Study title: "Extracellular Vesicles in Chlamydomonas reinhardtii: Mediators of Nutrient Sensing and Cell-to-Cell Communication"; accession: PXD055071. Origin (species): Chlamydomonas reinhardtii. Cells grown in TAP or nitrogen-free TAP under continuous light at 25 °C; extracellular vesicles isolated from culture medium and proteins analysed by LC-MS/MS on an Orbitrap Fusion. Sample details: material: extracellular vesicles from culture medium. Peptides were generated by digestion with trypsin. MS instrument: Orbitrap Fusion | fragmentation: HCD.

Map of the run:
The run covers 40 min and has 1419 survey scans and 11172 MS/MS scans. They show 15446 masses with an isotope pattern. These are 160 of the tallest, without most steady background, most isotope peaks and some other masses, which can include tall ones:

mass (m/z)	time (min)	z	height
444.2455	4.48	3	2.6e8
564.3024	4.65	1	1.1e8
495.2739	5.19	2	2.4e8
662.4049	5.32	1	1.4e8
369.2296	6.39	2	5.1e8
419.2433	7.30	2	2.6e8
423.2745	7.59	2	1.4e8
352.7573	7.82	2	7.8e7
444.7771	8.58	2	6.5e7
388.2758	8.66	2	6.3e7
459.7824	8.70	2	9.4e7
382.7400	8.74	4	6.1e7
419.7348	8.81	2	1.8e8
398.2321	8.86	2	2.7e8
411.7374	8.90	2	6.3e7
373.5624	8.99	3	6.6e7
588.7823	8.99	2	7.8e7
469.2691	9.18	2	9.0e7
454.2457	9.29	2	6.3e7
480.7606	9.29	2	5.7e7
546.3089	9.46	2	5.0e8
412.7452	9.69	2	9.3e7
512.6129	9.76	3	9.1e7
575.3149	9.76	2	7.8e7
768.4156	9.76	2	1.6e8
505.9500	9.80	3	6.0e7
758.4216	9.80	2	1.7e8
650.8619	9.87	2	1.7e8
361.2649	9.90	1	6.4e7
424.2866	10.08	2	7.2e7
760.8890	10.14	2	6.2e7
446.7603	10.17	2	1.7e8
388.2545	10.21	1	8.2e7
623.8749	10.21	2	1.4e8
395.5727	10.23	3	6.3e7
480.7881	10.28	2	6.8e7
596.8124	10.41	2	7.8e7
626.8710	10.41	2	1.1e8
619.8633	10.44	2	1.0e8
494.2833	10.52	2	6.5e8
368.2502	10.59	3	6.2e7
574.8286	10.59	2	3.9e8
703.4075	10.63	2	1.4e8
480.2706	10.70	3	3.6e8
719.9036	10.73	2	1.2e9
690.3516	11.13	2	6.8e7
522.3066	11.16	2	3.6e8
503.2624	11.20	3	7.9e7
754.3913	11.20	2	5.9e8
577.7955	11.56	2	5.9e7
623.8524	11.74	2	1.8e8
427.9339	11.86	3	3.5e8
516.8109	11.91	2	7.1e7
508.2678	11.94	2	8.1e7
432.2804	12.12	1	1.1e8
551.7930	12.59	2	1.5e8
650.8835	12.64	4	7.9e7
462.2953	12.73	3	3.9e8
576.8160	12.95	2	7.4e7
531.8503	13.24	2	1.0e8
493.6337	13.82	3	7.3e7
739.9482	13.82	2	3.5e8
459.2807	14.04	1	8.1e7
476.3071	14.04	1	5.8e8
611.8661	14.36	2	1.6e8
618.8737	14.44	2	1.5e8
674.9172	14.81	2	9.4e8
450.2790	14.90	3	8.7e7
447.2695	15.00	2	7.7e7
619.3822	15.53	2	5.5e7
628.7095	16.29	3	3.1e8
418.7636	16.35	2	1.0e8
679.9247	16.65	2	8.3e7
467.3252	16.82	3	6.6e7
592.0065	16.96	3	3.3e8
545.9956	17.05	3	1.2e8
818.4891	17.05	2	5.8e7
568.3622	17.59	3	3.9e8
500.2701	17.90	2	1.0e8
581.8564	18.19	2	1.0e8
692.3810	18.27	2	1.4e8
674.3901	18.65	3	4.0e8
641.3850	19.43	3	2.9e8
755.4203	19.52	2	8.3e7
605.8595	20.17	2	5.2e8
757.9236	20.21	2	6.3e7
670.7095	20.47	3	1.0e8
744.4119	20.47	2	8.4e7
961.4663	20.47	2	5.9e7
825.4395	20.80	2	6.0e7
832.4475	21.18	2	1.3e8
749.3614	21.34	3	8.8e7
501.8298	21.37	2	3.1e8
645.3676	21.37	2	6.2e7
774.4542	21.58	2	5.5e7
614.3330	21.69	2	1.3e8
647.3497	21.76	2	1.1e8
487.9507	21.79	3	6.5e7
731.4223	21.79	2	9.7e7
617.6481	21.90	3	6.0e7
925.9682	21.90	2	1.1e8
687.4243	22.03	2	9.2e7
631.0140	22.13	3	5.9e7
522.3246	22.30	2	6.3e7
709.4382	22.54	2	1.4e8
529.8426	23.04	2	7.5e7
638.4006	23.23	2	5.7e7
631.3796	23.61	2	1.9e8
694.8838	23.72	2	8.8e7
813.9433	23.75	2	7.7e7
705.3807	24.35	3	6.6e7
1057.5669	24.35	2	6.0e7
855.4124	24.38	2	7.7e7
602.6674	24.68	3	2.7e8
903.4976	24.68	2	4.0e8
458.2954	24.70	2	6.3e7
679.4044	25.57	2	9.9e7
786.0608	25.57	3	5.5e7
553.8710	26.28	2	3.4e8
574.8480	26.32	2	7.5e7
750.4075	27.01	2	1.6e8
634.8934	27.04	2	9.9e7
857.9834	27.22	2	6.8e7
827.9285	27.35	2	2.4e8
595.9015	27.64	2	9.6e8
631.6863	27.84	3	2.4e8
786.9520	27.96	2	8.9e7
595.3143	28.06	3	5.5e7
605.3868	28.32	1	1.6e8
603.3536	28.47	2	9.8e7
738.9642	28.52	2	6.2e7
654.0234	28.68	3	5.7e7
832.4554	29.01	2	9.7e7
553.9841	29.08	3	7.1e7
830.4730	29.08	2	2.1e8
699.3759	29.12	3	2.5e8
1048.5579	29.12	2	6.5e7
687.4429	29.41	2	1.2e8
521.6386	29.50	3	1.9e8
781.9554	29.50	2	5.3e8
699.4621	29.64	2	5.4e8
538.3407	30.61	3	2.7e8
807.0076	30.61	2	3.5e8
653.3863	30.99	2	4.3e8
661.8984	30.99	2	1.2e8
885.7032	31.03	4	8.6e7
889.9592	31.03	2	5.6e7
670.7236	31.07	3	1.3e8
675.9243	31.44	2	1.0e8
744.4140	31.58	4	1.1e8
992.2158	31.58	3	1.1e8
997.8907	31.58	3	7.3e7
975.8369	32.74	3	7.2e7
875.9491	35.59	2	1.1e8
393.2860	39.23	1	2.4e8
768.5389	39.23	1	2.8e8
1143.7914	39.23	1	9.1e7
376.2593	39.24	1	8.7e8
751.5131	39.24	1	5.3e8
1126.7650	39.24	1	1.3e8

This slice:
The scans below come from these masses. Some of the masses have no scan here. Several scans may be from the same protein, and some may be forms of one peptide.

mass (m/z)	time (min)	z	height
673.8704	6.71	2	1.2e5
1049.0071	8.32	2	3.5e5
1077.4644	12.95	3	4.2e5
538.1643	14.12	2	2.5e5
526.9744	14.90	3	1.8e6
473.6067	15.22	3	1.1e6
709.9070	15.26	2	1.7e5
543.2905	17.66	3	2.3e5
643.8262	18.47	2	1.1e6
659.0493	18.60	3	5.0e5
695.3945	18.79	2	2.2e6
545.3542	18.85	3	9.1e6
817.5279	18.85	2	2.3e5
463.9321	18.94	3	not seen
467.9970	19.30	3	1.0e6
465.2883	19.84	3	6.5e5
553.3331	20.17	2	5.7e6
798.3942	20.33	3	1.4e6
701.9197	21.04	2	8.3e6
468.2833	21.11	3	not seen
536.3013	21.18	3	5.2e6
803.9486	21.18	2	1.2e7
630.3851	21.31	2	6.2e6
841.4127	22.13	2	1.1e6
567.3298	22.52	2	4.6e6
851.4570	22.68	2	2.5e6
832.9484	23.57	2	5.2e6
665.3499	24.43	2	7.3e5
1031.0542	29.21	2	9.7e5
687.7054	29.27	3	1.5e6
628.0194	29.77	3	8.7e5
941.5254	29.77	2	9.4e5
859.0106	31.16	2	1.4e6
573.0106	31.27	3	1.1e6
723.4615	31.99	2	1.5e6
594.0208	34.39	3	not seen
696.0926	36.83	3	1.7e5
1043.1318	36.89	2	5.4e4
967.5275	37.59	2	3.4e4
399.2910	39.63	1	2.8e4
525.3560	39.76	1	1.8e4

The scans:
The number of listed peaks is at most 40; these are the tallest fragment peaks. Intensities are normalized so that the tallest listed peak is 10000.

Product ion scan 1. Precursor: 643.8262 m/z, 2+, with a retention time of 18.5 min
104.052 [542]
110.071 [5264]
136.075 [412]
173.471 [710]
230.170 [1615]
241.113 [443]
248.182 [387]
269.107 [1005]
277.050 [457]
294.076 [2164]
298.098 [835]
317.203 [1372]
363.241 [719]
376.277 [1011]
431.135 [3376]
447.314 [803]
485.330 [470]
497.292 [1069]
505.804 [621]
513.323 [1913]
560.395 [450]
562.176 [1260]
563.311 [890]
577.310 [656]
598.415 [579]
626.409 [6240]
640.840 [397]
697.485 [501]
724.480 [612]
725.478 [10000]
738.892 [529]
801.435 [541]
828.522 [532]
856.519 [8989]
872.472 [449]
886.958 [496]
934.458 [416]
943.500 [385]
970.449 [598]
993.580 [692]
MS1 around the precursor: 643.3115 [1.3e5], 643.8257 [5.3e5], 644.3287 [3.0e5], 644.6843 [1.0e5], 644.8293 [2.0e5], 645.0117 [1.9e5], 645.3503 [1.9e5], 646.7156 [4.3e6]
Fragment matches:
y2+ +C(cam)D 294.076
y3+ +H 431.135
y4+ +M 562.176
y8+ 970.449
b1+ +(tmt)-S 317.203
b3+ +PV 513.323
b4+ +L 626.409
b5+ +V 725.478
b6+ +M 856.519
b7+ +H 993.580
b7++ 497.292
b8++ +C(cam) 577.310
a3+ 485.330
a4+ 598.415
a5+ 697.485
a6+ 828.522
internal MH-CO 241.113
internal MH 269.107
internal HC(cam) 298.098
imm. M 104.052
imm. H 110.071
whole tag 230.170
Top hit: (tmt)-SPVLVMHC(cam)D
How sure: 0.99

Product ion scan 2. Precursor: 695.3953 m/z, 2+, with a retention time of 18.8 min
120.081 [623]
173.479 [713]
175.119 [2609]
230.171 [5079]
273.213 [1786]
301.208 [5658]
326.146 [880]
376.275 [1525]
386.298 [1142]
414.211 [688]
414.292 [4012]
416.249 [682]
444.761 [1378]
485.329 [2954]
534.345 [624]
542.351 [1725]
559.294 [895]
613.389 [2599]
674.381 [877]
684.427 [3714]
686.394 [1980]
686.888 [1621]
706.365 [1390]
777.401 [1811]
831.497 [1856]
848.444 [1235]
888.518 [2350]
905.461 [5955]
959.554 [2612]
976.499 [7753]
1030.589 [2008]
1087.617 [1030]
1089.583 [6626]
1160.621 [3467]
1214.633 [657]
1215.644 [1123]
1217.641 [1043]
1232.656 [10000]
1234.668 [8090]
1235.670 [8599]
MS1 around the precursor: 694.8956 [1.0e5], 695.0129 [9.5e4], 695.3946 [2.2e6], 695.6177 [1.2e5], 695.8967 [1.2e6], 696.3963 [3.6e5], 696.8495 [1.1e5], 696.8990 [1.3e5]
Fragment matches:
y1+ +R 175.119
y6+ 559.294
y7+ +F 706.365
y8+ +A 777.401
y9+ +A 848.444
y10+ +G 905.461
y11+ +A 976.499
y12+ +L 1089.583
b1+ +(tmt)-A 301.208
b2+ +L 414.292
b3+ +A 485.329
b4+ +G 542.351
b5+ +A 613.389
b6+ +A 684.427
b7+ +F 831.497
b8+ +G 888.518
b9+ +A 959.554
b10+ +A 1030.589
b11+ +G 1087.617
y4-NH3+ 414.211
a1+ 273.213
a2+ 386.298
prec-H2O++ 686.394
prec-NH3++ 686.888
imm. F 120.081
whole tag 230.171
Top hit: (tmt)-ALAGAAFGAAGQR
How sure: 0.99

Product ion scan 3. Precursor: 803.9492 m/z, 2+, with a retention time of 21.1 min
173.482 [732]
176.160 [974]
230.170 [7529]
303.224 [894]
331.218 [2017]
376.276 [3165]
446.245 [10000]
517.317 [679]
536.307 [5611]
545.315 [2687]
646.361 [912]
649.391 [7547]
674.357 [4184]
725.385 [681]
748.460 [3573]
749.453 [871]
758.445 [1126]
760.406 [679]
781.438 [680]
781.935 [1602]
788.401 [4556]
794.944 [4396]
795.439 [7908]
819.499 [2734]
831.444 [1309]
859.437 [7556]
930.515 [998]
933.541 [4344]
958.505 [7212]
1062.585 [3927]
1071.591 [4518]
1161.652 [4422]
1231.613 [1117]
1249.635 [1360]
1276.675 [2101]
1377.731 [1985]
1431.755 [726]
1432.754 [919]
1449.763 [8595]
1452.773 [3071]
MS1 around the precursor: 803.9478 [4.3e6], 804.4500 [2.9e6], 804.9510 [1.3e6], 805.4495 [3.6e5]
Fragment matches:
y1+ +K(tmt) 376.276
y2+ +C(cam) 536.307
y3+ +L 649.391
y4+ +V 748.460
y5+ +A 819.499
y6+ +N 933.541
y7+ +E 1062.585
y8+ +V 1161.652
y9+ +D 1276.675
b1+ +(tmt)-T 331.218
b2+ +D 446.245
b3+ +V 545.315
b4+ +E 674.357
b5+ +N 788.401
b6+ +A 859.437
b7+ +V 958.505
b8+ +L 1071.591
b9+ +C(cam) 1231.613
a1+ 303.224
a3+ 517.317
a4+ 646.361
a5+ 760.406
a6+ 831.444
a7+ 930.515
prec-H2O++ 794.944
prec-NH3++ 795.439
whole tag 230.170
Top hit: (tmt)-TDVENAVLC(cam)K(tmt)
How sure: 0.99

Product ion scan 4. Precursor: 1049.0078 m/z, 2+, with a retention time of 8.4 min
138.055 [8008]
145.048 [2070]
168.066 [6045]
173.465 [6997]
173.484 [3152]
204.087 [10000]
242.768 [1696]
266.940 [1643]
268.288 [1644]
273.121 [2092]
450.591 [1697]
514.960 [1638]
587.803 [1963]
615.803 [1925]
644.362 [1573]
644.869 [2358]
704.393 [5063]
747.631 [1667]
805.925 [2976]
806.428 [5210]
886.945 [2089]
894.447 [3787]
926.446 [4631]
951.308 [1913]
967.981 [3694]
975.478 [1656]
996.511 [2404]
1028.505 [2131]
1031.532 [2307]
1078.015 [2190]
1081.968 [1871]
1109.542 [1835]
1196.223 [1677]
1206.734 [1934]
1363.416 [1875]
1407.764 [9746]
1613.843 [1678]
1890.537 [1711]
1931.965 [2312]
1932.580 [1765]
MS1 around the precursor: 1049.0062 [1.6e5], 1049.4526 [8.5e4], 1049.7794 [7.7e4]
Fragment matches: nothing assigned
Top hit: no reliable match

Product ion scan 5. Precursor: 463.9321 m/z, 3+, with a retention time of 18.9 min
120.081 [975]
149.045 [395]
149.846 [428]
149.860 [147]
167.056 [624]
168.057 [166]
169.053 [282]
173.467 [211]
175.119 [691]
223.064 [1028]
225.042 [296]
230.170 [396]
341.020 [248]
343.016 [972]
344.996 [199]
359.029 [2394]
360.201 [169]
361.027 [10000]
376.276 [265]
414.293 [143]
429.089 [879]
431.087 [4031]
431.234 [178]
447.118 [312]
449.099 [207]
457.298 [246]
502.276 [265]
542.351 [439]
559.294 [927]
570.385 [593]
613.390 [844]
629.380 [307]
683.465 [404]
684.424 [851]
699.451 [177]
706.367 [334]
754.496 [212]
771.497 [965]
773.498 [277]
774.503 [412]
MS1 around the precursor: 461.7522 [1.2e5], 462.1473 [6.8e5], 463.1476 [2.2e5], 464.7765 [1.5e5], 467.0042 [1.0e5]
The same neutral mass as scan 2, in a different charge state and at about the same time. The peaks in common include that scan's b2+, b4+, b5+, b6+, y1+, y6+ and y7+.
Fragment matches:
y1+ +R 175.119
y3+ +GQ 360.201
y4+ +A 431.234
y5+ +A 502.276
y6+ +G 559.294
y7+ +F 706.367
b2+ +(tmt)-AL 414.293
b4+ +AG 542.351
b5+ +A 613.390
b6+ +A 684.424
imm. F 120.081
whole tag 230.170
Top hit: (tmt)-ALAGAAFGAAGQR
How sure: 0.99

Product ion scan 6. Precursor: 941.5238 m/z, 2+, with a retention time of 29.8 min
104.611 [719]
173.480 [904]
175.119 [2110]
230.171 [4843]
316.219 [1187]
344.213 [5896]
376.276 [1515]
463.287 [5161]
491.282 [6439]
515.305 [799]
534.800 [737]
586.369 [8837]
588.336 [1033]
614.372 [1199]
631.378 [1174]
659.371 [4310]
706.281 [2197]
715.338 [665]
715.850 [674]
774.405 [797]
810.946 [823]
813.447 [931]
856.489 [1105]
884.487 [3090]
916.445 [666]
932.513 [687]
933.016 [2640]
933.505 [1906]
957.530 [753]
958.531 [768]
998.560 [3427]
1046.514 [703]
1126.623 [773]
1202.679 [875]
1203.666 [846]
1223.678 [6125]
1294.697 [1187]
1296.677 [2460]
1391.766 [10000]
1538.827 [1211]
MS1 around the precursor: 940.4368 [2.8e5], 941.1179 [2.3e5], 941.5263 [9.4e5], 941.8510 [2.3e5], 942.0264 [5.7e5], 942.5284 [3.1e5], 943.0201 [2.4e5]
Fragment matches:
y1+ +R 175.119
y6+ 586.369
y10+ 998.560
y12+ +GA 1126.623
y13+ +P 1223.678
y15+ +PA 1391.766
y16+ +F 1538.827
b1+ +(tmt)-N 344.213
b2+ +F 491.282
b3+ +P 588.336
b4+ +A 659.371
b6+ +PG 813.447
b7+ +A 884.487
b11+ 1296.677
a1+ 316.219
a2+ 463.287
a4+ 631.378
a7+ 856.489
prec-H2O++ 932.513
prec-NH3++ 933.016
whole tag 230.171
Top hit: (tmt)-NFPAPGAPSLDGAGLLR
How sure: 0.99

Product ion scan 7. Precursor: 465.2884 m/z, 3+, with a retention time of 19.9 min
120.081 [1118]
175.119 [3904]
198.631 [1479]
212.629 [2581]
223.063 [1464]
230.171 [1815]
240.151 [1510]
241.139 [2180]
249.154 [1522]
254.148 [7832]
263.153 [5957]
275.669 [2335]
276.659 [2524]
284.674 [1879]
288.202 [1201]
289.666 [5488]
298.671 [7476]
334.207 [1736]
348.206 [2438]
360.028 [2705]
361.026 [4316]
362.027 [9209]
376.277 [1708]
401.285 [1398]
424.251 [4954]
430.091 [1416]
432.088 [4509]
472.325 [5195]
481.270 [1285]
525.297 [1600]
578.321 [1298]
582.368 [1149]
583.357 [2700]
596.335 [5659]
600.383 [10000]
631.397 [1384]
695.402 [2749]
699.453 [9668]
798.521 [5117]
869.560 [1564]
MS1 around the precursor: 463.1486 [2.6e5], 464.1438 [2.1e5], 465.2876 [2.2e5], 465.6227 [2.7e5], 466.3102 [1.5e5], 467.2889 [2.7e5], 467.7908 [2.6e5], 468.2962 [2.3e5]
Fragment matches:
y1+ +R 175.119
y2+ +L 288.202
y3+ +L 401.285
y4+ +A 472.325
y5+ +Q 600.383
y6+ +V 699.453
y7+ +V 798.521
y8+ +A 869.560
b2+ +(tmt)-GH 424.251
b2++ 212.629
b3+ +T 525.297
b3++ 263.153
b4+ +A 596.335
b4++ 298.671
b5+ +V 695.402
b5++ 348.206
y5-NH3+ 583.357
b3-H2O++ 254.148
b4-H2O+ 578.321
b4-H2O++ 289.666
whole tag 230.171
Top hit: (tmt)-GHTAVVQALLR
How sure: 0.99

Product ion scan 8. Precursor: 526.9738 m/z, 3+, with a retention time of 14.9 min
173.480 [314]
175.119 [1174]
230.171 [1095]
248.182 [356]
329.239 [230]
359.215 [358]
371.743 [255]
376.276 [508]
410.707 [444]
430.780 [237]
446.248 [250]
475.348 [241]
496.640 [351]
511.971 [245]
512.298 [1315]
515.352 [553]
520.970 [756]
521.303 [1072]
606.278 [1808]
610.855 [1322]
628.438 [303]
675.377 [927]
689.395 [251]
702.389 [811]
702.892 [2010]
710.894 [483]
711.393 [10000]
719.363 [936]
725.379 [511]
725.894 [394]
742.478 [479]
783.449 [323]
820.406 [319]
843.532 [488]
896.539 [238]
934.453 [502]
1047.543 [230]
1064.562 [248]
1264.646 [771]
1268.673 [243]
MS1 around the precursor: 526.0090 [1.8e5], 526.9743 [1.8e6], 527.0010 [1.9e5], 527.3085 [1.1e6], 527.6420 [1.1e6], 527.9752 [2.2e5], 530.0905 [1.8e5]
Fragment matches:
y1+ +R 175.119
y5++ 430.780
y8++ +SC(cam)I 610.855
b1+ +(tmt)-E 359.215
b2+ +S 446.248
b3+ +C(cam) 606.278
b4+ +I 719.363
b5+ +T 820.406
b6+ +N 934.453
b7+ +L 1047.543
b8++ +K(tmt) 702.892
y2-NH3+ 515.352
y3-NH3+ 628.438
y4-NH3+ 742.478
y4-NH3++ 371.743
y5-NH3+ 843.532
prec-H2O+++ 520.970
prec-NH3+++ 521.303
whole tag 230.171
Top hit: (tmt)-ESC(cam)ITNLK(tmt)R
How sure: 0.99

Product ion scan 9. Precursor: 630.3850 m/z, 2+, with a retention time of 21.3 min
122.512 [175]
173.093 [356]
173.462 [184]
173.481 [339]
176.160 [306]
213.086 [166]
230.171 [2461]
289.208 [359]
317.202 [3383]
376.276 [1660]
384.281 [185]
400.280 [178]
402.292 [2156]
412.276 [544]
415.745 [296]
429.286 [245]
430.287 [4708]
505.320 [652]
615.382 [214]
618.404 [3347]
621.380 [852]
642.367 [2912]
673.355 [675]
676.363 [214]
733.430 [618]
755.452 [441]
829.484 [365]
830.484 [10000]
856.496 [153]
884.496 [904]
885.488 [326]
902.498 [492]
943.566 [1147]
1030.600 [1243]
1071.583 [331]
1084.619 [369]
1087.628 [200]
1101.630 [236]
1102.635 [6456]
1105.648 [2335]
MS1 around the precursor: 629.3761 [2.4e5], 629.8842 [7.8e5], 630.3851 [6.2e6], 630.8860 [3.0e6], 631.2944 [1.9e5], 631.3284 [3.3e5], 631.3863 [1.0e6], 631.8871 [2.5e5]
Fragment matches:
y1+ +K(tmt) 376.276
y2+ +E 505.320
y3+ +L 618.404
y4+ +D 733.430
y5+ +P 830.484
y5++ 415.745
y6+ +I 943.566
b1+ +(tmt)-S 317.202
b2+ +I 430.287
b4+ +PD 642.367
b5+ +L 755.452
b6+ +E 884.496
b2-H2O+ 412.276
a1+ 289.208
a2+ 402.292
a6+ 856.496
prec-H2O++ 621.380
internal PD 213.086
whole tag 230.171
Top hit: (tmt)-SIPDLEK(tmt)
How sure: 0.99

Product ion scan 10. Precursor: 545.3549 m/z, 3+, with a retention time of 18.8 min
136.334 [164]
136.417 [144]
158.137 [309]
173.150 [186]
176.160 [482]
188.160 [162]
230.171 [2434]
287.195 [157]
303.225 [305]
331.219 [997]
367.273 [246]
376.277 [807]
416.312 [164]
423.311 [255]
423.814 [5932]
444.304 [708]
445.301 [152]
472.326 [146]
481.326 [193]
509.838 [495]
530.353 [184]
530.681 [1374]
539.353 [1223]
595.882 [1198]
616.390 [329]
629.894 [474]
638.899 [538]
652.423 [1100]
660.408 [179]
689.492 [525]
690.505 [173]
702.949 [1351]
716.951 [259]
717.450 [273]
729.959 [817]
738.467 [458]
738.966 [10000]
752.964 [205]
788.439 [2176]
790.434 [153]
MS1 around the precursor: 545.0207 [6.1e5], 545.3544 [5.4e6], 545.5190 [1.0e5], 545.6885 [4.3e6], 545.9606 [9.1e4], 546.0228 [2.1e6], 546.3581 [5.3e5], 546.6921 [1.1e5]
Fragment matches:
y1+ +K(tmt) 376.277
y2++ +K(tmt) 367.273
y3++ +L 423.814
y4++ +D 481.326
y5++ +G 509.838
y7++ +TA 595.882
y8++ +L 652.423
b1+ +(tmt)-T 331.219
b2+ +L 444.304
b4+ +TA 616.390
b6+ +GD 788.439
b8++ +LK(tmt) 629.894
y4-H2O++ 472.326
a1+ 303.225
a2+ 416.312
prec-H2O+++ 539.353
whole tag 230.171
Top hit: (tmt)-TLTAGDLK(tmt)K(tmt)
How sure: 0.99

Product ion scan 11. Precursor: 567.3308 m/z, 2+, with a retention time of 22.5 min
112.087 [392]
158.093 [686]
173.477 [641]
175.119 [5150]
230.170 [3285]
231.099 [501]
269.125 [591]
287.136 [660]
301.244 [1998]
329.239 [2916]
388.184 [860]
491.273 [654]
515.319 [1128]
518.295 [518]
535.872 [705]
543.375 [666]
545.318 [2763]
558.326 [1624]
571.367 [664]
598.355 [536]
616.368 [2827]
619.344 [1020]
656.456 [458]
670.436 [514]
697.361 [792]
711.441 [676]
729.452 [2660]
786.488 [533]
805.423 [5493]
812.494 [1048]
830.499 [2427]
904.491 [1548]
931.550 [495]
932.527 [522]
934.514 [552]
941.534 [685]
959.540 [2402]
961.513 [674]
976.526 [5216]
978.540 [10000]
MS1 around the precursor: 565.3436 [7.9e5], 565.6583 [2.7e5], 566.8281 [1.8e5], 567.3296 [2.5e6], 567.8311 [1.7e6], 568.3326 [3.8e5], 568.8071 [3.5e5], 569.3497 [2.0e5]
Fragment matches:
y1+ +R 175.119
y4+ +LTE 518.295
y5+ +T 619.344
y6+ +W 805.423
b1+ +(tmt)-V 329.239
b2+ +W 515.319
b3+ +T 616.368
b4+ +L 729.452
b5+ +T 830.499
b6+ +E 959.540
y1-NH3+ 158.093
y2-NH3+ 287.136
y3-NH3+ 388.184
b3-H2O+ 598.355
b4-H2O+ 711.441
b5-H2O+ 812.494
b6-H2O+ 941.534
a1+ 301.244
a6+ 931.550
prec-H2O++ 558.326
internal TE 231.099
imm. R-NH3 112.087
whole tag 230.170
Top hit: (tmt)-VWTLTER
How sure: 0.99

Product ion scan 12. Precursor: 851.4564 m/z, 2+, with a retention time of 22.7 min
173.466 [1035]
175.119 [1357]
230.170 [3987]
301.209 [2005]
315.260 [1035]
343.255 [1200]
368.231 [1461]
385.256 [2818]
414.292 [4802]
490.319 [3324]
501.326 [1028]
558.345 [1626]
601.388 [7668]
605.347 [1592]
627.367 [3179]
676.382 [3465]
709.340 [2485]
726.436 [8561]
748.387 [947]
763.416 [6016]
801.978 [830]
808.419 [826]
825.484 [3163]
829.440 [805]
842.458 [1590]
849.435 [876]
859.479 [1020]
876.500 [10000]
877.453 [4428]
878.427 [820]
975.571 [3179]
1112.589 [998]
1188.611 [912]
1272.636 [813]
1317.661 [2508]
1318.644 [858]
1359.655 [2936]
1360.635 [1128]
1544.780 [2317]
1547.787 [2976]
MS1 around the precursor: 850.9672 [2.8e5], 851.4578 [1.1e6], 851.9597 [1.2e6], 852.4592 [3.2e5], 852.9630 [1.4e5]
Fragment matches:
y1+ +R 175.119
y3+ +PL 385.256
y7+ 825.484
y10+ +SAE 1112.589
y11+ +C(cam) 1272.636
y12+ +S 1359.655
b1+ +(tmt)-L 343.255
b5+ 748.387
b9+ 1188.611
b10+ +E 1317.661
y3-NH3+ 368.231
a1+ 315.260
prec-H2O++ 842.458
whole tag 230.170
Top hit: (tmt)-LSC(cam)SAEPTLEPLR
How sure: 0.99

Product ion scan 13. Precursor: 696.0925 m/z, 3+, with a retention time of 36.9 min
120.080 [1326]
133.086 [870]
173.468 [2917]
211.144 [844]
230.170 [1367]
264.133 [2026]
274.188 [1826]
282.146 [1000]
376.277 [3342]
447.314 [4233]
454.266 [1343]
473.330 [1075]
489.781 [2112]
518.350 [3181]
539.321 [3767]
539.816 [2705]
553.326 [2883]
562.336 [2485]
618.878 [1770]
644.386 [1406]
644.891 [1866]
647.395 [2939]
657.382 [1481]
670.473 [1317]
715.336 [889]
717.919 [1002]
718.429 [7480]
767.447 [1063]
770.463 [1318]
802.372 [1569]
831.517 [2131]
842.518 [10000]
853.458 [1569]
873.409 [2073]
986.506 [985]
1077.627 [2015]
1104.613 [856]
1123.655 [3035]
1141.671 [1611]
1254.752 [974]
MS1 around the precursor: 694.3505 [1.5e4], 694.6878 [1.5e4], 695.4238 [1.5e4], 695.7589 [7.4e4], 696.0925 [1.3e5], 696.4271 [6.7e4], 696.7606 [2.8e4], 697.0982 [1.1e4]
Fragment matches:
y1+ +K(tmt) 376.277
y2+ +A 447.314
y3+ +A 518.350
y4+ +E 647.395
y5+ +A 718.429
y6+ +L 831.517
b4+ 670.473
b6+ +GD 842.518
b9+ +PTT 1141.671
b10+ +I 1254.752
b9-H2O+ 1123.655
whole tag 230.170
Top hit: (tmt)-ITLLGDPTTILAEAAK(tmt) picked at isotope +1
How sure: 0.99

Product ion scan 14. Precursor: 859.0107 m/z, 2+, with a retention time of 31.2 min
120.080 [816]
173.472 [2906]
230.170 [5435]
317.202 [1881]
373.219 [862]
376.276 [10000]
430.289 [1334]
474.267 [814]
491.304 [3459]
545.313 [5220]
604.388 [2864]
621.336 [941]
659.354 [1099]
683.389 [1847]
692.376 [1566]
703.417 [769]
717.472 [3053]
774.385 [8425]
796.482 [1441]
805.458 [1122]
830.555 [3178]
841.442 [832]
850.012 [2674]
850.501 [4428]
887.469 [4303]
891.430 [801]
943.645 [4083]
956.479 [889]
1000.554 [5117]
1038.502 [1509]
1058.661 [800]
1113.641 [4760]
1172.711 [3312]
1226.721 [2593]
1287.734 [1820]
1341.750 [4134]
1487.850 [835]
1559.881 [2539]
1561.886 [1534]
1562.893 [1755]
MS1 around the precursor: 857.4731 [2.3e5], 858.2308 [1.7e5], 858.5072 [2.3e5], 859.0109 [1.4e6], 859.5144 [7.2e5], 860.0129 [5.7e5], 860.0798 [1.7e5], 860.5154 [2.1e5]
Fragment matches:
y1+ +K(tmt) 376.276
y2+ +D 491.304
y3+ +I 604.388
y4+ +L 717.472
y5+ +L 830.555
y6+ +I 943.645
y7+ +D 1058.661
y8+ +N 1172.711
y9+ +D 1287.734
b1+ +(tmt)-S 317.202
b2+ +I 430.289
b3+ +D 545.313
b4+ +N 659.354
b5+ +D 774.385
b6+ +I 887.469
b7+ +L 1000.554
b8+ +L 1113.641
b9+ +I 1226.721
b10+ +D 1341.750
prec-H2O++ 850.012
prec-NH3++ 850.501
whole tag 230.170
Top hit: (tmt)-SIDNDILLIDK(tmt)
How sure: 0.80
Other contenders: (tmt)-SIDNDILIIDK(tmt) 0.20

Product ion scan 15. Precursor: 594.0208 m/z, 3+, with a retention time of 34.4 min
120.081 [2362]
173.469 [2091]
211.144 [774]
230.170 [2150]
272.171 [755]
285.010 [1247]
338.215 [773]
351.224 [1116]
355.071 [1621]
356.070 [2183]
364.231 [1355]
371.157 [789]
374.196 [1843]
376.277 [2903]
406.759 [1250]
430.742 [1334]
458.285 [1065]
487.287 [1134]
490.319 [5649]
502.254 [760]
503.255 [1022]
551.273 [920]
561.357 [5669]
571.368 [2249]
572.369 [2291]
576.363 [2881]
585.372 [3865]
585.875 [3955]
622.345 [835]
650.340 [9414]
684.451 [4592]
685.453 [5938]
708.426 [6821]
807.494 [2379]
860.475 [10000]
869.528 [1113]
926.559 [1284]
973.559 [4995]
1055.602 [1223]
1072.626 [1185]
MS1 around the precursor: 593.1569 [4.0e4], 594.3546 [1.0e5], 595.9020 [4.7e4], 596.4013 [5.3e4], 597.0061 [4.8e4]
Fragment matches:
y1+ +K(tmt) 376.277
y2+ +N 490.319
y3+ +A 561.357
y4+ +F 708.426
y5+ +V 807.494
b3+ +(tmt)-M(diox)TG 551.273
b4+ +V 650.340
b6+ +PL 860.475
b7+ +L 973.559
b8+ +V 1072.626
a4+ 622.345
internal PL 211.144
imm. F 120.081
whole tag 230.170
Top hit: (tmt)-M(diox)TGVPLLVFANK(tmt)
How sure: 0.90

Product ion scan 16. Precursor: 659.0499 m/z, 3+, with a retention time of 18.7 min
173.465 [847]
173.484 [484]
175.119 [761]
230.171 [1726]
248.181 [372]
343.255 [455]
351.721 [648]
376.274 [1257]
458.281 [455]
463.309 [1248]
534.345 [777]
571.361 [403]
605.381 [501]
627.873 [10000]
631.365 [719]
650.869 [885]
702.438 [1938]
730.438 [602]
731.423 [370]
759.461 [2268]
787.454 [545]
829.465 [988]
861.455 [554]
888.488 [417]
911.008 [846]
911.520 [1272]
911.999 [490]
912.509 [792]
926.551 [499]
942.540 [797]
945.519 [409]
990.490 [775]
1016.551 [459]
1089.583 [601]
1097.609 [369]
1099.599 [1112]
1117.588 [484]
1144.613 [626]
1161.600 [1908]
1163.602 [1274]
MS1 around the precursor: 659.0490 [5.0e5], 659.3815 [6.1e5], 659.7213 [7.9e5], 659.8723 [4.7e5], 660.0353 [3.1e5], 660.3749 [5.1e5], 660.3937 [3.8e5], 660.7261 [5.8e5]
Fragment matches:
y1+ +K(tmt) 376.274
y2+ +S 463.309
y3+ +A 534.345
y4+ +A 605.381
y5+ +P 702.438
y5++ 351.721
y6+ +G 759.461
b4+ 631.365
b5+ +V 730.438
b6+ +G 787.454
b7+ +T 888.488
b8+ +G 945.519
b9+ +A 1016.551
b10+ +T 1117.588
y8-NH3+ 942.540
b10-H2O+ 1099.599
whole tag 230.171
Top hit: (tmt)-NSLSVGTGATVGPAASK(tmt)
How sure: 0.90

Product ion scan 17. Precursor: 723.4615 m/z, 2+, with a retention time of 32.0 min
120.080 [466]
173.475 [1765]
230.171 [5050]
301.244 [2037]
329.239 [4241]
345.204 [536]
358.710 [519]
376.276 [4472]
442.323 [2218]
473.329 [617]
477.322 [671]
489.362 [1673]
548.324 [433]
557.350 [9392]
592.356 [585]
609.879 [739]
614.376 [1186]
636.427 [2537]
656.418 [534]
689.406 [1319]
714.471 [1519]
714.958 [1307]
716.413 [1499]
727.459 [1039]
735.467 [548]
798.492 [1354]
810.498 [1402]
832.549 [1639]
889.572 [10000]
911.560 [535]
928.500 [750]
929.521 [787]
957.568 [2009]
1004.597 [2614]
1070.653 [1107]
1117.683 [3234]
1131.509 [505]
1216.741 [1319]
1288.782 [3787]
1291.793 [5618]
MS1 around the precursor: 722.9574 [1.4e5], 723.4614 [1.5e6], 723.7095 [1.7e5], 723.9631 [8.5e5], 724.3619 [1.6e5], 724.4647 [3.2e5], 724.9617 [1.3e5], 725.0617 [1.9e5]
Fragment matches:
y1+ +K(tmt) 376.276
y2+ +L 489.362
y3+ +F 636.427
y5+ +PV 832.549
y6+ +G 889.572
y7+ +D 1004.597
y8+ +L 1117.683
b1+ +(tmt)-V 329.239
b2+ +L 442.323
b3+ +D 557.350
b4+ +G 614.376
b6+ +PV 810.498
b7+ +F 957.568
b8+ +L 1070.653
a1+ 301.244
imm. F 120.080
whole tag 230.171
Top hit: (tmt)-VLDGPVFLK(tmt)
How sure: 0.99

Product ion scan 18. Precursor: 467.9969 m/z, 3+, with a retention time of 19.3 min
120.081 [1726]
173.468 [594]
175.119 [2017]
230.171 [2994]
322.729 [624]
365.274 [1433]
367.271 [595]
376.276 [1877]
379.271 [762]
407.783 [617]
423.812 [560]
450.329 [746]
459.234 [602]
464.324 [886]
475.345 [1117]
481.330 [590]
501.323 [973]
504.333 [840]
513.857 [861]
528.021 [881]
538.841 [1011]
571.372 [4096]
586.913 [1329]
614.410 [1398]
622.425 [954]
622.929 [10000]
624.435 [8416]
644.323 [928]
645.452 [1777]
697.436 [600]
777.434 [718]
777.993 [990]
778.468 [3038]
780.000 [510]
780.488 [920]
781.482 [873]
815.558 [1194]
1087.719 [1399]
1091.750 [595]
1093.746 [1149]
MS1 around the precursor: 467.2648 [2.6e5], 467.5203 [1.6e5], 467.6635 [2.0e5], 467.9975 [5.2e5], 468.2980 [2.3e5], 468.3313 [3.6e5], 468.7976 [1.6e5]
Fragment matches:
y1+ +K(tmt) 376.276
y2+ +V 475.345
y4+ +GL 645.452
y6+ +GI 815.558
b2++ +(tmt)-K(tmt)G 322.729
b3++ +I 379.271
b4++ +G 407.783
b5++ +L 464.324
b6++ +V 513.857
whole tag 230.171
Top hit: (tmt)-K(tmt)GIGLVK(tmt)
How sure: 0.99

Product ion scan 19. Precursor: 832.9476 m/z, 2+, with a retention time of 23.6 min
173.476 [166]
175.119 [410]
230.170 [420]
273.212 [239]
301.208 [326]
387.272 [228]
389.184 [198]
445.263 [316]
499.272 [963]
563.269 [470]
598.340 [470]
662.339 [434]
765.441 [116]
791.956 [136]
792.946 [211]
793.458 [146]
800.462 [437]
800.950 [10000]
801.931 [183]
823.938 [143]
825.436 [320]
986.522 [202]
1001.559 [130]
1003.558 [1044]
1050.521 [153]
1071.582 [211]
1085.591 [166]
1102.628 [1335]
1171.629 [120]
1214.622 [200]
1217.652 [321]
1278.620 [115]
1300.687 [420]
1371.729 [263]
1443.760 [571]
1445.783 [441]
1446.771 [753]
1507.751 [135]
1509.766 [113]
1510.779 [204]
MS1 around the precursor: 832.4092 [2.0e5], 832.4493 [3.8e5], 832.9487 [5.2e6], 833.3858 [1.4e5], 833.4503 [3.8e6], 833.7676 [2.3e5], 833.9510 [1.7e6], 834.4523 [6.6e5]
Fragment matches:
y1+ +R 175.119
y3+ +LV 387.272
y8+ 1003.558
y9+ +V 1102.628
y10+ +D 1217.652
b1+ +(tmt)-A 301.208
b3+ +M(ox)D 563.269
b4+ +V 662.339
b7+ +PYQ 1050.521
b9+ +VE 1278.620
y9-NH3+ 1085.591
y11-CH4SO+ 1300.687
b3-CH4SO+ 499.272
b4-CH4SO+ 598.340
b7-CH4SO+ 986.522
b9-CH4SO+ 1214.622
a1+ 273.212
prec-CH4SO++ 800.950
prec-H2O++ 823.938
internal PYQ 389.184
whole tag 230.170
Top hit: (tmt)-AM(ox)DVPYQVELVR
How sure: 0.99

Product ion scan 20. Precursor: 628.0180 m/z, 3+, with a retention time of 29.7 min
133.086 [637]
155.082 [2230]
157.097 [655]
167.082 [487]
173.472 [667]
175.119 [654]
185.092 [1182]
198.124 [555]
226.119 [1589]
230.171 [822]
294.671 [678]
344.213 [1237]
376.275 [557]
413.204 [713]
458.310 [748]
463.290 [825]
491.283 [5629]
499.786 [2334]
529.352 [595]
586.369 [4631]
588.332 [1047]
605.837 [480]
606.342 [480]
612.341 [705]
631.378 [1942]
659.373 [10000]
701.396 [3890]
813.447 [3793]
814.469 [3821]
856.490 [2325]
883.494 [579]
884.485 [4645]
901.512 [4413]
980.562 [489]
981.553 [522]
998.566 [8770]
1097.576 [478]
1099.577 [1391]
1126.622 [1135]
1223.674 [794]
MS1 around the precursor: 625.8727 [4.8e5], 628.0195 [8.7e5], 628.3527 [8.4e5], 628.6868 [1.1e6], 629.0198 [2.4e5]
Same neutral mass as scan 6, in a different charge state and at about the same time. Shared peaks include that scan's b4+, b6+, b7+, y1+, y6+, y10+, y12+ and y13+.
Fragment matches:
y1+ +R 175.119
y4+ +GLL 458.310
y5+ +A 529.352
y6+ +G 586.369
y7+ +D 701.396
y9+ +SL 901.512
y10+ +P 998.566
y10++ 499.786
y12+ +GA 1126.622
y13+ +P 1223.674
y13++ 612.341
b1+ +(tmt)-N 344.213
b2+ +F 491.283
b3+ +P 588.332
b4+ +A 659.373
b6+ +PG 813.447
b7+ +A 884.485
y9-H2O+ 883.494
y10-H2O+ 980.562
a2+ 463.290
a4+ 631.378
a7+ 856.490
internal PG 155.082
internal PS-CO 157.097
internal PS-H2O 167.082
internal PS 185.092
internal APG 226.119
internal PSLD 413.204
whole tag 230.171
Top hit: (tmt)-NFPAPGAPSLDGAGLLR
How sure: 0.99

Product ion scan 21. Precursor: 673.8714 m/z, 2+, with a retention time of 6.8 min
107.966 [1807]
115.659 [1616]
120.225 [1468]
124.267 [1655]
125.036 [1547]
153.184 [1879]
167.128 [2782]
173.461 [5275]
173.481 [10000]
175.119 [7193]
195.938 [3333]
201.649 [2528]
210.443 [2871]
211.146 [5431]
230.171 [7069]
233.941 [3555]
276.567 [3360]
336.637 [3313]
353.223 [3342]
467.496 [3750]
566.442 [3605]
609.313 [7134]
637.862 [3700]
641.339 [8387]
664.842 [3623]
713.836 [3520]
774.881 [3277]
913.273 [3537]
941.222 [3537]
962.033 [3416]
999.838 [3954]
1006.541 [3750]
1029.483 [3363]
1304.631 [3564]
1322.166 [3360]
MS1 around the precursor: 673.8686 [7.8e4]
Fragment matches: nothing assigned
Top hit: no confident match

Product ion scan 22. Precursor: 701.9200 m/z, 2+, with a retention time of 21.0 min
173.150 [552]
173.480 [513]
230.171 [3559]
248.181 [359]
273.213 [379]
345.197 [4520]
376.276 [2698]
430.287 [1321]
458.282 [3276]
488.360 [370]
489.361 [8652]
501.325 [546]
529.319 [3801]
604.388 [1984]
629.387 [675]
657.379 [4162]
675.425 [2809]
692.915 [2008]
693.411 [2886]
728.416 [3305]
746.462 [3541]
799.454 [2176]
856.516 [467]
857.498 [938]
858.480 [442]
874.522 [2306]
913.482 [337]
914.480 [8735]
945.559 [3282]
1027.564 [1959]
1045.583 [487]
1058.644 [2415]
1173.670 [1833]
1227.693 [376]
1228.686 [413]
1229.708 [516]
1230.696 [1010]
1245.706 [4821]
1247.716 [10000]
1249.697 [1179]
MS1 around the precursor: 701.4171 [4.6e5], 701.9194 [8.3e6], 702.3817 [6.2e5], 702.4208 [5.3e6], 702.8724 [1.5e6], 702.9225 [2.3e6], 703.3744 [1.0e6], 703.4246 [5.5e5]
Fragment matches:
y1+ +K(tmt) 376.276
y2+ +L 489.361
y3+ +D 604.388
y4+ +A 675.425
y5+ +A 746.462
y6+ +Q 874.522
y7+ +A 945.559
y8+ +L 1058.644
b1+ +(tmt)-D 345.197
b2+ +L 458.282
b3+ +A 529.319
b4+ +Q 657.379
b5+ +A 728.416
b6+ +A 799.454
b7+ +D 914.480
b8+ +L 1027.564
y6-H2O+ 856.516
y6-NH3+ 857.498
a2+ 430.287
a3+ 501.325
a4+ 629.387
prec-H2O++ 692.915
prec-NH3++ 693.411
whole tag 230.171
Top hit: (tmt)-DLAQAADLK(tmt)
How sure: 0.99

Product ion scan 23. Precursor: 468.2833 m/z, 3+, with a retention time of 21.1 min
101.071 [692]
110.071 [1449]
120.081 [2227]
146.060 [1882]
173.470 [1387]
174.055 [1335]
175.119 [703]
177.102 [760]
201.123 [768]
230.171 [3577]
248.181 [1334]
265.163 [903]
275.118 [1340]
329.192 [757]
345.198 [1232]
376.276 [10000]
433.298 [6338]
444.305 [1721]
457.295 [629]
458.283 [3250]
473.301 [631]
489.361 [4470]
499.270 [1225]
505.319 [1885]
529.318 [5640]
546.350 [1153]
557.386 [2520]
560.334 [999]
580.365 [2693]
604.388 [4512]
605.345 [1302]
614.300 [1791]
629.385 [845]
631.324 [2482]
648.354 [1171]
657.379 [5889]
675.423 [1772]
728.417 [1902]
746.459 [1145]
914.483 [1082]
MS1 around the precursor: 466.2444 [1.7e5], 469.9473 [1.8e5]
The same neutral mass as scan 22, at another charge and at about the same time. Shared peaks include that scan's b4+, b5+, b7+, y1+, y2+, y3+, y4+ and y5+.
Fragment matches:
y1+ +K(tmt) 376.276
y2+ +L 489.361
y3+ +D 604.388
y4+ +A 675.423
y5+ +A 746.459
b1+ +(tmt)-D 345.198
b2+ +L 458.283
b3+ +A 529.318
b4+ +Q 657.379
b5+ +A 728.417
b7+ +AD 914.483
a4+ 629.385
imm. Q 101.071
whole tag 230.171
Top hit: (tmt)-DLAQAADLK(tmt)
How sure: 0.99

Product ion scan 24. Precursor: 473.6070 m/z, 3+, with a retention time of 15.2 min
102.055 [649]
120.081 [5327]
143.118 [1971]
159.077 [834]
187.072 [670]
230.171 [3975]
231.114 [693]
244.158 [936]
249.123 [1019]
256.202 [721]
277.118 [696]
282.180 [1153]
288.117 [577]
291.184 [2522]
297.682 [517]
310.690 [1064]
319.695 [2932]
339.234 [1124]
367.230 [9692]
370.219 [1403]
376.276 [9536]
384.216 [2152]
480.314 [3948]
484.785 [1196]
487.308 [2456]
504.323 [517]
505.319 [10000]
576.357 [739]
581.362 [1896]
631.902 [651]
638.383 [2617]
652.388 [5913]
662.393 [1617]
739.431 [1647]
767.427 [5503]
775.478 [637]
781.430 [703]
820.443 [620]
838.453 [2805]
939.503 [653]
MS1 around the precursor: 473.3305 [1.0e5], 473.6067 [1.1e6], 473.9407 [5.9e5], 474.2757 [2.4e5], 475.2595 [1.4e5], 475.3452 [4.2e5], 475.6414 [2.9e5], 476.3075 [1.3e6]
Fragment matches:
y1+ +K(tmt) 376.276
y2+ +E 505.319
y3+ +F 652.388
y4+ +E 781.430
y5+ +G 838.453
y6+ +T 939.503
b1+ +(tmt)-H 367.230
b2+ +I 480.314
b3+ +T 581.362
b3++ 291.184
b4+ +G 638.383
b4++ 319.695
b5+ +E 767.427
b5++ 384.216
y2-H2O+ 487.308
y2-H2O++ 244.158
y5-H2O+ 820.443
b3-H2O++ 282.180
b4-H2O++ 310.690
a1+ 339.234
a5+ 739.431
internal TG 159.077
internal GE 187.072
internal EF-CO 249.123
internal EF 277.118
internal TGE 288.117
imm. E 102.055
imm. F 120.081
whole tag 230.171
Top hit: (tmt)-HITGEFEK(tmt)
How sure: 0.99

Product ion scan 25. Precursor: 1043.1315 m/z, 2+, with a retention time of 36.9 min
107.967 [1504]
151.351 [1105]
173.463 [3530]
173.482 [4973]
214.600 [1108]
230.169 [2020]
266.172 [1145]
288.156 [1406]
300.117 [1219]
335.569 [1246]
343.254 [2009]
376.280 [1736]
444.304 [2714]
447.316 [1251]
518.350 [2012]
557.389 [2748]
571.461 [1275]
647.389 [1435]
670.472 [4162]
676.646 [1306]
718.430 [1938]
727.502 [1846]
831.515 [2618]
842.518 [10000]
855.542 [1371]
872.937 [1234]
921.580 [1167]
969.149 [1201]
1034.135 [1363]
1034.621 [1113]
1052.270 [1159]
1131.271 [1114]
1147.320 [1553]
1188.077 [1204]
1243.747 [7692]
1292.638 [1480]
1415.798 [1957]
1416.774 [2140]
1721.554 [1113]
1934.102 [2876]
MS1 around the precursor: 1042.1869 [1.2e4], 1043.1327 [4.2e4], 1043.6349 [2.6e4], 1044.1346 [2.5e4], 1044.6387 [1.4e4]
Fragment matches:
y1+ +K(tmt) 376.280
y2+ +A 447.316
y3+ +A 518.350
y4+ +E 647.389
y5+ +A 718.430
y6+ +L 831.515
y10+ 1243.747
y12+ +GD 1415.798
b1+ +(tmt)-I 343.254
b2+ +T 444.304
b3+ +L 557.389
b4+ +L 670.472
b5+ +G 727.502
b6+ +D 842.518
prec-H2O++ 1034.135
prec-NH3++ 1034.621
whole tag 230.169
Top hit: (tmt)-ITLLGDPTTILAEAAK(tmt)
How sure: 0.99

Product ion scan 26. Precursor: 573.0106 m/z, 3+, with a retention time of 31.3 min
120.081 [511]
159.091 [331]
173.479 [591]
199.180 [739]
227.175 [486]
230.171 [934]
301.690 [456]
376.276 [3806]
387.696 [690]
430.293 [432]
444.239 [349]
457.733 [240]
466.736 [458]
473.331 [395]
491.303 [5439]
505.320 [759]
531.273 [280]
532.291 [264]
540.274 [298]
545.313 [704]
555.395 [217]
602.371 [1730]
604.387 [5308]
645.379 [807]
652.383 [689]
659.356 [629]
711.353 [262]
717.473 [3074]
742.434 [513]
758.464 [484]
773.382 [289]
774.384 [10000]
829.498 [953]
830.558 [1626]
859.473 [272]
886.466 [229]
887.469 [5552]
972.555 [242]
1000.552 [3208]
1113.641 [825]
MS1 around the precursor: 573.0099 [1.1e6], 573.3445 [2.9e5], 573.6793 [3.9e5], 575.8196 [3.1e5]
Fragment matches:
y1+ +K(tmt) 376.276
y2+ +D 491.303
y3+ +I 604.387
y4+ +L 717.473
y5+ +L 830.558
b3+ +(tmt)-SID 545.313
b4+ +N 659.356
b5+ +D 774.384
b6+ +I 887.469
b7+ +L 1000.552
b8+ +L 1113.641
a6+ 859.473
a7+ 972.555
internal IL-CO 199.180
internal IL 227.175
whole tag 230.171
Top hit: (tmt)-SIDNDILLIDK(tmt)
How sure: 0.80
Other contenders: (tmt)-SIDNDILIIDK(tmt) 0.20

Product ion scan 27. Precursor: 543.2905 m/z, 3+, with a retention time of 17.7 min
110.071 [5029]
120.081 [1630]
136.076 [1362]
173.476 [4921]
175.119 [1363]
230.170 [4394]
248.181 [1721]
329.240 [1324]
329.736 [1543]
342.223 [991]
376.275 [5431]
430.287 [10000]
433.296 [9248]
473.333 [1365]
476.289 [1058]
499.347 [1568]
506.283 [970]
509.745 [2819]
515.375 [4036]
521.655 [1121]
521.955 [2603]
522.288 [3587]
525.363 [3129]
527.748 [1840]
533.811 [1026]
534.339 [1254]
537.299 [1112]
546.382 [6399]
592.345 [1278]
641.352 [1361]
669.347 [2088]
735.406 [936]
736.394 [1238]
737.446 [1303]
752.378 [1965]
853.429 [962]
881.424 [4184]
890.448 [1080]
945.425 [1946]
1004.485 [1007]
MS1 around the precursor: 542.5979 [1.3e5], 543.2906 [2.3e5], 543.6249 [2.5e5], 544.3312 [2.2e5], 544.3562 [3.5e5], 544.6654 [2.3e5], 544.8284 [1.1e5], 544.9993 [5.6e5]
Fragment matches:
y1+ +K(tmt) 376.275
y2+ +G 433.296
y3+ +I 546.382
y4++ +H 342.223
b2+ +(tmt)-EF 506.283
b3+ +Y 669.347
b5+ +M(ox)E 945.425
b4-CH4SO+ 752.378
b5-CH4SO+ 881.424
a3+ 641.352
prec-CH4SO+++ 521.955
imm. H 110.071
imm. F 120.081
imm. Y 136.076
whole tag 230.170
prec-CH4SO+++ M+1 522.288
Top hit: (tmt)-EFYM(ox)EHIGK(tmt)
How sure: 0.99

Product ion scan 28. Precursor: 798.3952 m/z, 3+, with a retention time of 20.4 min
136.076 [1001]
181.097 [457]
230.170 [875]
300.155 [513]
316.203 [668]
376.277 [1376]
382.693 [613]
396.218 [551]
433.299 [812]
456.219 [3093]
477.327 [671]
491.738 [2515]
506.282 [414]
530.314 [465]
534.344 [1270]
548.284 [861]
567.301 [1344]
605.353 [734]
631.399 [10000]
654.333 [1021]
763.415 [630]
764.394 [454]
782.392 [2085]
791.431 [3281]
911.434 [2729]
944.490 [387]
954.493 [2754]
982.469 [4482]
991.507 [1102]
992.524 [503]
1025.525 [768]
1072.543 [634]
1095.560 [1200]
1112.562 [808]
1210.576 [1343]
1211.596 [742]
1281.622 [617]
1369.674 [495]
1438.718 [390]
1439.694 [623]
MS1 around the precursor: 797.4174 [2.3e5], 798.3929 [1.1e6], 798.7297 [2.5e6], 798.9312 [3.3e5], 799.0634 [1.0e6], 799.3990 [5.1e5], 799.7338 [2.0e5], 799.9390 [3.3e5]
Fragment matches:
y1+ +K(tmt) 376.277
y2+ +T 477.327
y3+ +G 534.344
y4+ +P 631.399
y4++ 316.203
y5+ +C(cam) 791.431
y5++ 396.218
y6+ +Y 954.493
y7+ +A 1025.525
y8+ +S 1112.562
b3+ +(tmt)-SSY 567.301
b4+ +S 654.333
b5+ +Q 782.392
b6+ +E 911.434
b7+ +A 982.469
b8+ +L 1095.560
b9+ +D 1210.576
b10+ +A 1281.622
b12+ +SA 1439.694
internal ALD 300.155
imm. Y 136.076
whole tag 230.170
Top hit: (tmt)-SSYSQEALDASAYC(cam)PGTK(tmt)
How sure: 0.99

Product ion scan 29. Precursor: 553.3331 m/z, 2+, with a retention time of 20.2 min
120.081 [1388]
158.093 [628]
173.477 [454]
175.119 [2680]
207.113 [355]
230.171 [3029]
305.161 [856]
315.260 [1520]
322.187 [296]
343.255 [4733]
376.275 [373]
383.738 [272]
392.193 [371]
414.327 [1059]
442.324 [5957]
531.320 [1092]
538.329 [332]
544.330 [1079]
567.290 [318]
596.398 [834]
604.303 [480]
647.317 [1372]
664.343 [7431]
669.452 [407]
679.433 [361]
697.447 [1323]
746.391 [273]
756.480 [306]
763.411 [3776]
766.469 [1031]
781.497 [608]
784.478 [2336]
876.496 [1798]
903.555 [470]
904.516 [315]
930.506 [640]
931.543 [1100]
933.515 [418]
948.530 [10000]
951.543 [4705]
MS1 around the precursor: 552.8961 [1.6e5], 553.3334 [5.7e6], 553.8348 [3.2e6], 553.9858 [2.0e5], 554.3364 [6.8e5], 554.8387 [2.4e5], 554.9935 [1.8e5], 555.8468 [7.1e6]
Fragment matches:
y1+ +R 175.119
y2+ +F 322.187
y5+ +GTS 567.290
y6+ +P 664.343
y7+ +V 763.411
b1+ +(tmt)-L 343.255
b2+ +V 442.324
b4+ +PG 596.398
b5+ +T 697.447
b6+ +S 784.478
b7+ +F 931.543
y1-NH3+ 158.093
y2-NH3+ 305.161
y3-NH3+ 392.193
y6-NH3+ 647.317
y7-NH3+ 746.391
b5-H2O+ 679.433
b6-H2O+ 766.469
a1+ 315.260
a2+ 414.327
a5+ 669.452
a6+ 756.480
a7+ 903.555
prec-H2O++ 544.330
imm. F 120.081
whole tag 230.171
Top hit: (tmt)-LVPGTSFR
How sure: 0.99

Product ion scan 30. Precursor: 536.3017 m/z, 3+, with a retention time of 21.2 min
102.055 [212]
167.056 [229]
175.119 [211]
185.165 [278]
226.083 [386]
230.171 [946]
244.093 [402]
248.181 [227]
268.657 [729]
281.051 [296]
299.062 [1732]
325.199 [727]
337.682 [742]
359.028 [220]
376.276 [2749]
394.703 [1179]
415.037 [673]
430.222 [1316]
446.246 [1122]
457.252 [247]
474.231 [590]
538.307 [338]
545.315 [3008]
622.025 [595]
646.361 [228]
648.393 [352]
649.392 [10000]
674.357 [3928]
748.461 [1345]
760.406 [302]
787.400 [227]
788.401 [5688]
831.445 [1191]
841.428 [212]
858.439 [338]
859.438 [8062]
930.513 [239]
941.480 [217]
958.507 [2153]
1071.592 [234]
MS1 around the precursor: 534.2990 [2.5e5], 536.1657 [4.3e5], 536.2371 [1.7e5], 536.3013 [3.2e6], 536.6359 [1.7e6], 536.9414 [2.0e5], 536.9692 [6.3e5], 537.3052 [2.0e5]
The same neutral mass as scan 3, in a different charge state and at about the same time. Recurring here: that scan's b4+, b5+, b6+, b7+, b8+, y1+, y3+ and y4+.
Fragment matches:
y1+ +K(tmt) 376.276
y2++ +C(cam) 268.657
y3+ +L 649.392
y3++ 325.199
y4+ +V 748.461
b2+ +(tmt)-TD 446.246
b3+ +V 545.315
b4+ +E 674.357
b5+ +N 788.401
b6+ +A 859.438
b7+ +V 958.507
b8+ +L 1071.592
b6-H2O+ 841.428
b7-NH3+ 941.480
a4+ 646.361
a5+ 760.406
a6+ 831.445
a7+ 930.513
internal EN-H2O 226.083
internal EN 244.093
imm. E 102.055
whole tag 230.171
Top hit: (tmt)-TDVENAVLC(cam)K(tmt)
How sure: 0.99

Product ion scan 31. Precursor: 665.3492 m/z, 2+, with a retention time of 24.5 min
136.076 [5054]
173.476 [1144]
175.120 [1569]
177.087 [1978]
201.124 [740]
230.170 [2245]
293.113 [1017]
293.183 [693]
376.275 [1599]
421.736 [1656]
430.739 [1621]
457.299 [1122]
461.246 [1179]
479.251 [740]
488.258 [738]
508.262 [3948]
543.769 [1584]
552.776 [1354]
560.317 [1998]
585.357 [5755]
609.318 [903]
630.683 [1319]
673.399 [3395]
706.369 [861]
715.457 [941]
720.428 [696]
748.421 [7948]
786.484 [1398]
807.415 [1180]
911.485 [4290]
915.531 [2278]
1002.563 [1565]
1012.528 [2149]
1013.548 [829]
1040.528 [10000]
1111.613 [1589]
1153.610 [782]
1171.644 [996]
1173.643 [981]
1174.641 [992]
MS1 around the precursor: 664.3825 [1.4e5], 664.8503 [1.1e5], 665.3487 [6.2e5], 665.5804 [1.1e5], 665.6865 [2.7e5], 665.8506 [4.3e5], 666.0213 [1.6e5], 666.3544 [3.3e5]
Fragment matches:
y2+ +SA 177.087
b2+ +(tmt)-NL 457.299
b3+ +Q 585.357
b4+ +Y 748.421
b5+ +Y 911.485
b6+ +E 1040.528
b7+ +I 1153.610
a4+ 720.428
a6+ 1012.528
internal IS 201.124
internal YE 293.113
imm. Y 136.076
whole tag 230.170
Top hit: (tmt)-NLQYYEISA
How sure: 0.99

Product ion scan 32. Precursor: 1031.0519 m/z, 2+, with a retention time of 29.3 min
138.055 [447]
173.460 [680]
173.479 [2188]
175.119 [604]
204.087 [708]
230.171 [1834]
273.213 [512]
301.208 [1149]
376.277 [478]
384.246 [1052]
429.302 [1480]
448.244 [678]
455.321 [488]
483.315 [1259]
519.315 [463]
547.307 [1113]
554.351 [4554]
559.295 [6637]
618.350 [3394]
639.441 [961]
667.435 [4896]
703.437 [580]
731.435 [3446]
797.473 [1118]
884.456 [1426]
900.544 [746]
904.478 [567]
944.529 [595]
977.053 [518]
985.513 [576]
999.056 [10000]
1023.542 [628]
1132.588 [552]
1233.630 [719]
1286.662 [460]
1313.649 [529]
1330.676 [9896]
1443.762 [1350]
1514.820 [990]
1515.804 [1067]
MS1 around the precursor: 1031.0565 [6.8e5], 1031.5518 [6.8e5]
Fragment matches:
y1+ +R 175.119
y7+ 559.295
y10+ +PID 884.456
y11+ +T 985.513
y12+ +F 1132.588
y13+ +T 1233.630
y14+ +P 1330.676
y15+ +I 1443.762
y16+ +A 1514.820
b1+ +(tmt)-A 301.208
b2+ +M(ox) 448.244
b3+ +V 547.307
b4+ +A 618.350
b5+ +I 731.435
y14-NH3+ 1313.649
b2-CH4SO+ 384.246
b3-CH4SO+ 483.315
b4-CH4SO+ 554.351
b5-CH4SO+ 667.435
a1+ 273.213
a3+ 519.315
a5+ 703.437
prec-CH4SO++ 999.056
whole tag 230.171
Top hit: (tmt)-AM(ox)VAIPTFTPIDGAAGGAR
How sure: 0.99

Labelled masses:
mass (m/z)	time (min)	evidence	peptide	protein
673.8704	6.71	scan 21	unknown	-
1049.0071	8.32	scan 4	unknown	-
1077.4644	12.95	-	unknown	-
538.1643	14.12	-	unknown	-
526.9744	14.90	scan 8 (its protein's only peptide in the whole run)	(tmt)-ESC(cam)ITNLK(tmt)R	rps8 (rests on one peptide)
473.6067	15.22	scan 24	(tmt)-HITGEFEK(tmt)	GTP-binding nuclear protein (A8IRX5)
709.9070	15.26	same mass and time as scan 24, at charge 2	(tmt)-HITGEFEK(tmt)	GTP-binding nuclear protein (A8IRX5)
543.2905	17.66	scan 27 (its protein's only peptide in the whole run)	(tmt)-EFYM(ox)EHIGK(tmt)	cox3 (rests on one peptide)
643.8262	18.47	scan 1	(tmt)-SPVLVMHC(cam)D	UspA domain-containing protein (A8IXZ2)
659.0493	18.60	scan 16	(tmt)-NSLSVGTGATVGPAASK(tmt)	non-specific serine/threonine protein kinase (A0A2K3D6M8)
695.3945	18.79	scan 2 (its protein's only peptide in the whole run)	(tmt)-ALAGAAFGAAGQR	methylmalonate-semialdehyde dehydrogenase (CoA acylating) (A8J3L9) (rests on one peptide)
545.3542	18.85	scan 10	(tmt)-TLTAGDLK(tmt)K(tmt)	Transmembrane 9 superfamily member (A0A2K3CTZ8)
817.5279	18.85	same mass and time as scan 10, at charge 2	(tmt)-TLTAGDLK(tmt)K(tmt)	Transmembrane 9 superfamily member (A0A2K3CTZ8)
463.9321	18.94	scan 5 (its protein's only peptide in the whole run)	(tmt)-ALAGAAFGAAGQR	methylmalonate-semialdehyde dehydrogenase (CoA acylating) (A8J3L9) (rests on one peptide)
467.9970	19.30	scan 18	(tmt)-K(tmt)GIGLVK(tmt)	Phosphofructokinase domain-containing protein (A8IYM0)
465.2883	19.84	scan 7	(tmt)-GHTAVVQALLR	Uncharacterized protein (A0A2K3D8S7)
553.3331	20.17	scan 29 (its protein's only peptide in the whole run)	(tmt)-LVPGTSFR	40S ribosomal protein S27 (A8J0V6) (rests on one peptide)
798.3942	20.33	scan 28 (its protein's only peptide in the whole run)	(tmt)-SSYSQEALDASAYC(cam)PGTK(tmt)	Uncharacterized protein (A0A2K3DZT0) (rests on one peptide)
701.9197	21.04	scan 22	(tmt)-DLAQAADLK(tmt)	Uncharacterized protein (A0A2K3D8S7)
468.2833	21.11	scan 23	(tmt)-DLAQAADLK(tmt)	Uncharacterized protein (A0A2K3D8S7)
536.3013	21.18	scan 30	(tmt)-TDVENAVLC(cam)K(tmt)	Transmembrane 9 superfamily member (A0A2K3CTZ8)
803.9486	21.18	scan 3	(tmt)-TDVENAVLC(cam)K(tmt)	Transmembrane 9 superfamily member (A0A2K3CTZ8)
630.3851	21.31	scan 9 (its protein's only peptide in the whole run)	(tmt)-SIPDLEK(tmt)	Sugar phosphate transporter domain-containing protein (A8IFX8) (rests on one peptide)
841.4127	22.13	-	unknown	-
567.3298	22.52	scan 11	(tmt)-VWTLTER	Uncharacterized protein (A0A2K3D8S7)
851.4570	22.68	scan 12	(tmt)-LSC(cam)SAEPTLEPLR	non-specific serine/threonine protein kinase (A0A2K3D6M8)
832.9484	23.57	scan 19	(tmt)-AM(ox)DVPYQVELVR	UspA domain-containing protein (A8IXZ2)
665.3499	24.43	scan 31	(tmt)-NLQYYEISA	GTP-binding nuclear protein (A8IRX5)
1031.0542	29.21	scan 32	(tmt)-AM(ox)VAIPTFTPIDGAAGGAR	Uncharacterized protein (A0A2K3D8S7)
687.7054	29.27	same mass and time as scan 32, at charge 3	(tmt)-AM(ox)VAIPTFTPIDGAAGGAR	Uncharacterized protein (A0A2K3D8S7)
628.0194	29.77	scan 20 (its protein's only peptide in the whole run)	(tmt)-NFPAPGAPSLDGAGLLR	Inosine-5'-monophosphate dehydrogenase (A8JAP7) (rests on one peptide)
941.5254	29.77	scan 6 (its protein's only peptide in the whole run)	(tmt)-NFPAPGAPSLDGAGLLR	Inosine-5'-monophosphate dehydrogenase (A8JAP7) (rests on one peptide)
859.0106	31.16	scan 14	(tmt)-SIDNDILLIDK(tmt) (I or L uncertain)	Phosphofructokinase domain-containing protein (A8IYM0)
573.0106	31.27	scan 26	(tmt)-SIDNDILLIDK(tmt) (I or L uncertain)	Phosphofructokinase domain-containing protein (A8IYM0)
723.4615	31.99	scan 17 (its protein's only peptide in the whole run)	(tmt)-VLDGPVFLK(tmt)	Uncharacterized protein (A0A2K3CPK4) (rests on one peptide)
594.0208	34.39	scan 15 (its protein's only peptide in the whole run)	(tmt)-M(diox)TGVPLLVFANK(tmt)	ARL3 (rests on one peptide)
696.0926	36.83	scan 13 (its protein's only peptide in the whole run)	(tmt)-ITLLGDPTTILAEAAK(tmt) picked at isotope +1	Phosphate acetyltransferase (A8IZZ9) (rests on one peptide)
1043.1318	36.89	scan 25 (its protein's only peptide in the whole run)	(tmt)-ITLLGDPTTILAEAAK(tmt)	Phosphate acetyltransferase (A8IZZ9) (rests on one peptide)
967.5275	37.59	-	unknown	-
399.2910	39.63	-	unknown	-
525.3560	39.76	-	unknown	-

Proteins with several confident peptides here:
- Scans 1 and 19: 2 peptides of UspA domain-containing protein (CHLRE_12g542350v5, A8IXZ2). These scans cover residues 89-100 and 152-160 of its 160 residues.
- Scans 3, 10 and 30: 2 peptides of Transmembrane 9 superfamily member (CHLRE_16g675958v5, A0A2K3CTZ8). These scans cover residues 58-67 and 69-77 of its 554 residues.
- Scans 7, 11, 22, 23 and 32: 4 peptides of Uncharacterized protein (CHLRE_11g482001v5, A0A2K3D8S7). These scans cover residues 433-451, 519-525, 790-800 and 1089-1097 of its 1101 residues.
- Scans 12 and 16: 2 peptides of non-specific serine/threonine protein kinase (CHLRE_12g544400v5, A0A2K3D6M8). These scans cover residues 565-581 and 803-815 of its 919 residues.
- Scans 14, 18 and 26: 2 peptides of Phosphofructokinase domain-containing protein (CHLRE_12g553250v5, A8IYM0). These scans cover residues 284-294 and 321-327 of its 512 residues.
- Scans 24 and 31: 2 peptides of GTP-binding nuclear protein (CHLRE_03g191050v5, A8IRX5). These scans cover residues 34-41 and 147-155 of its 223 residues.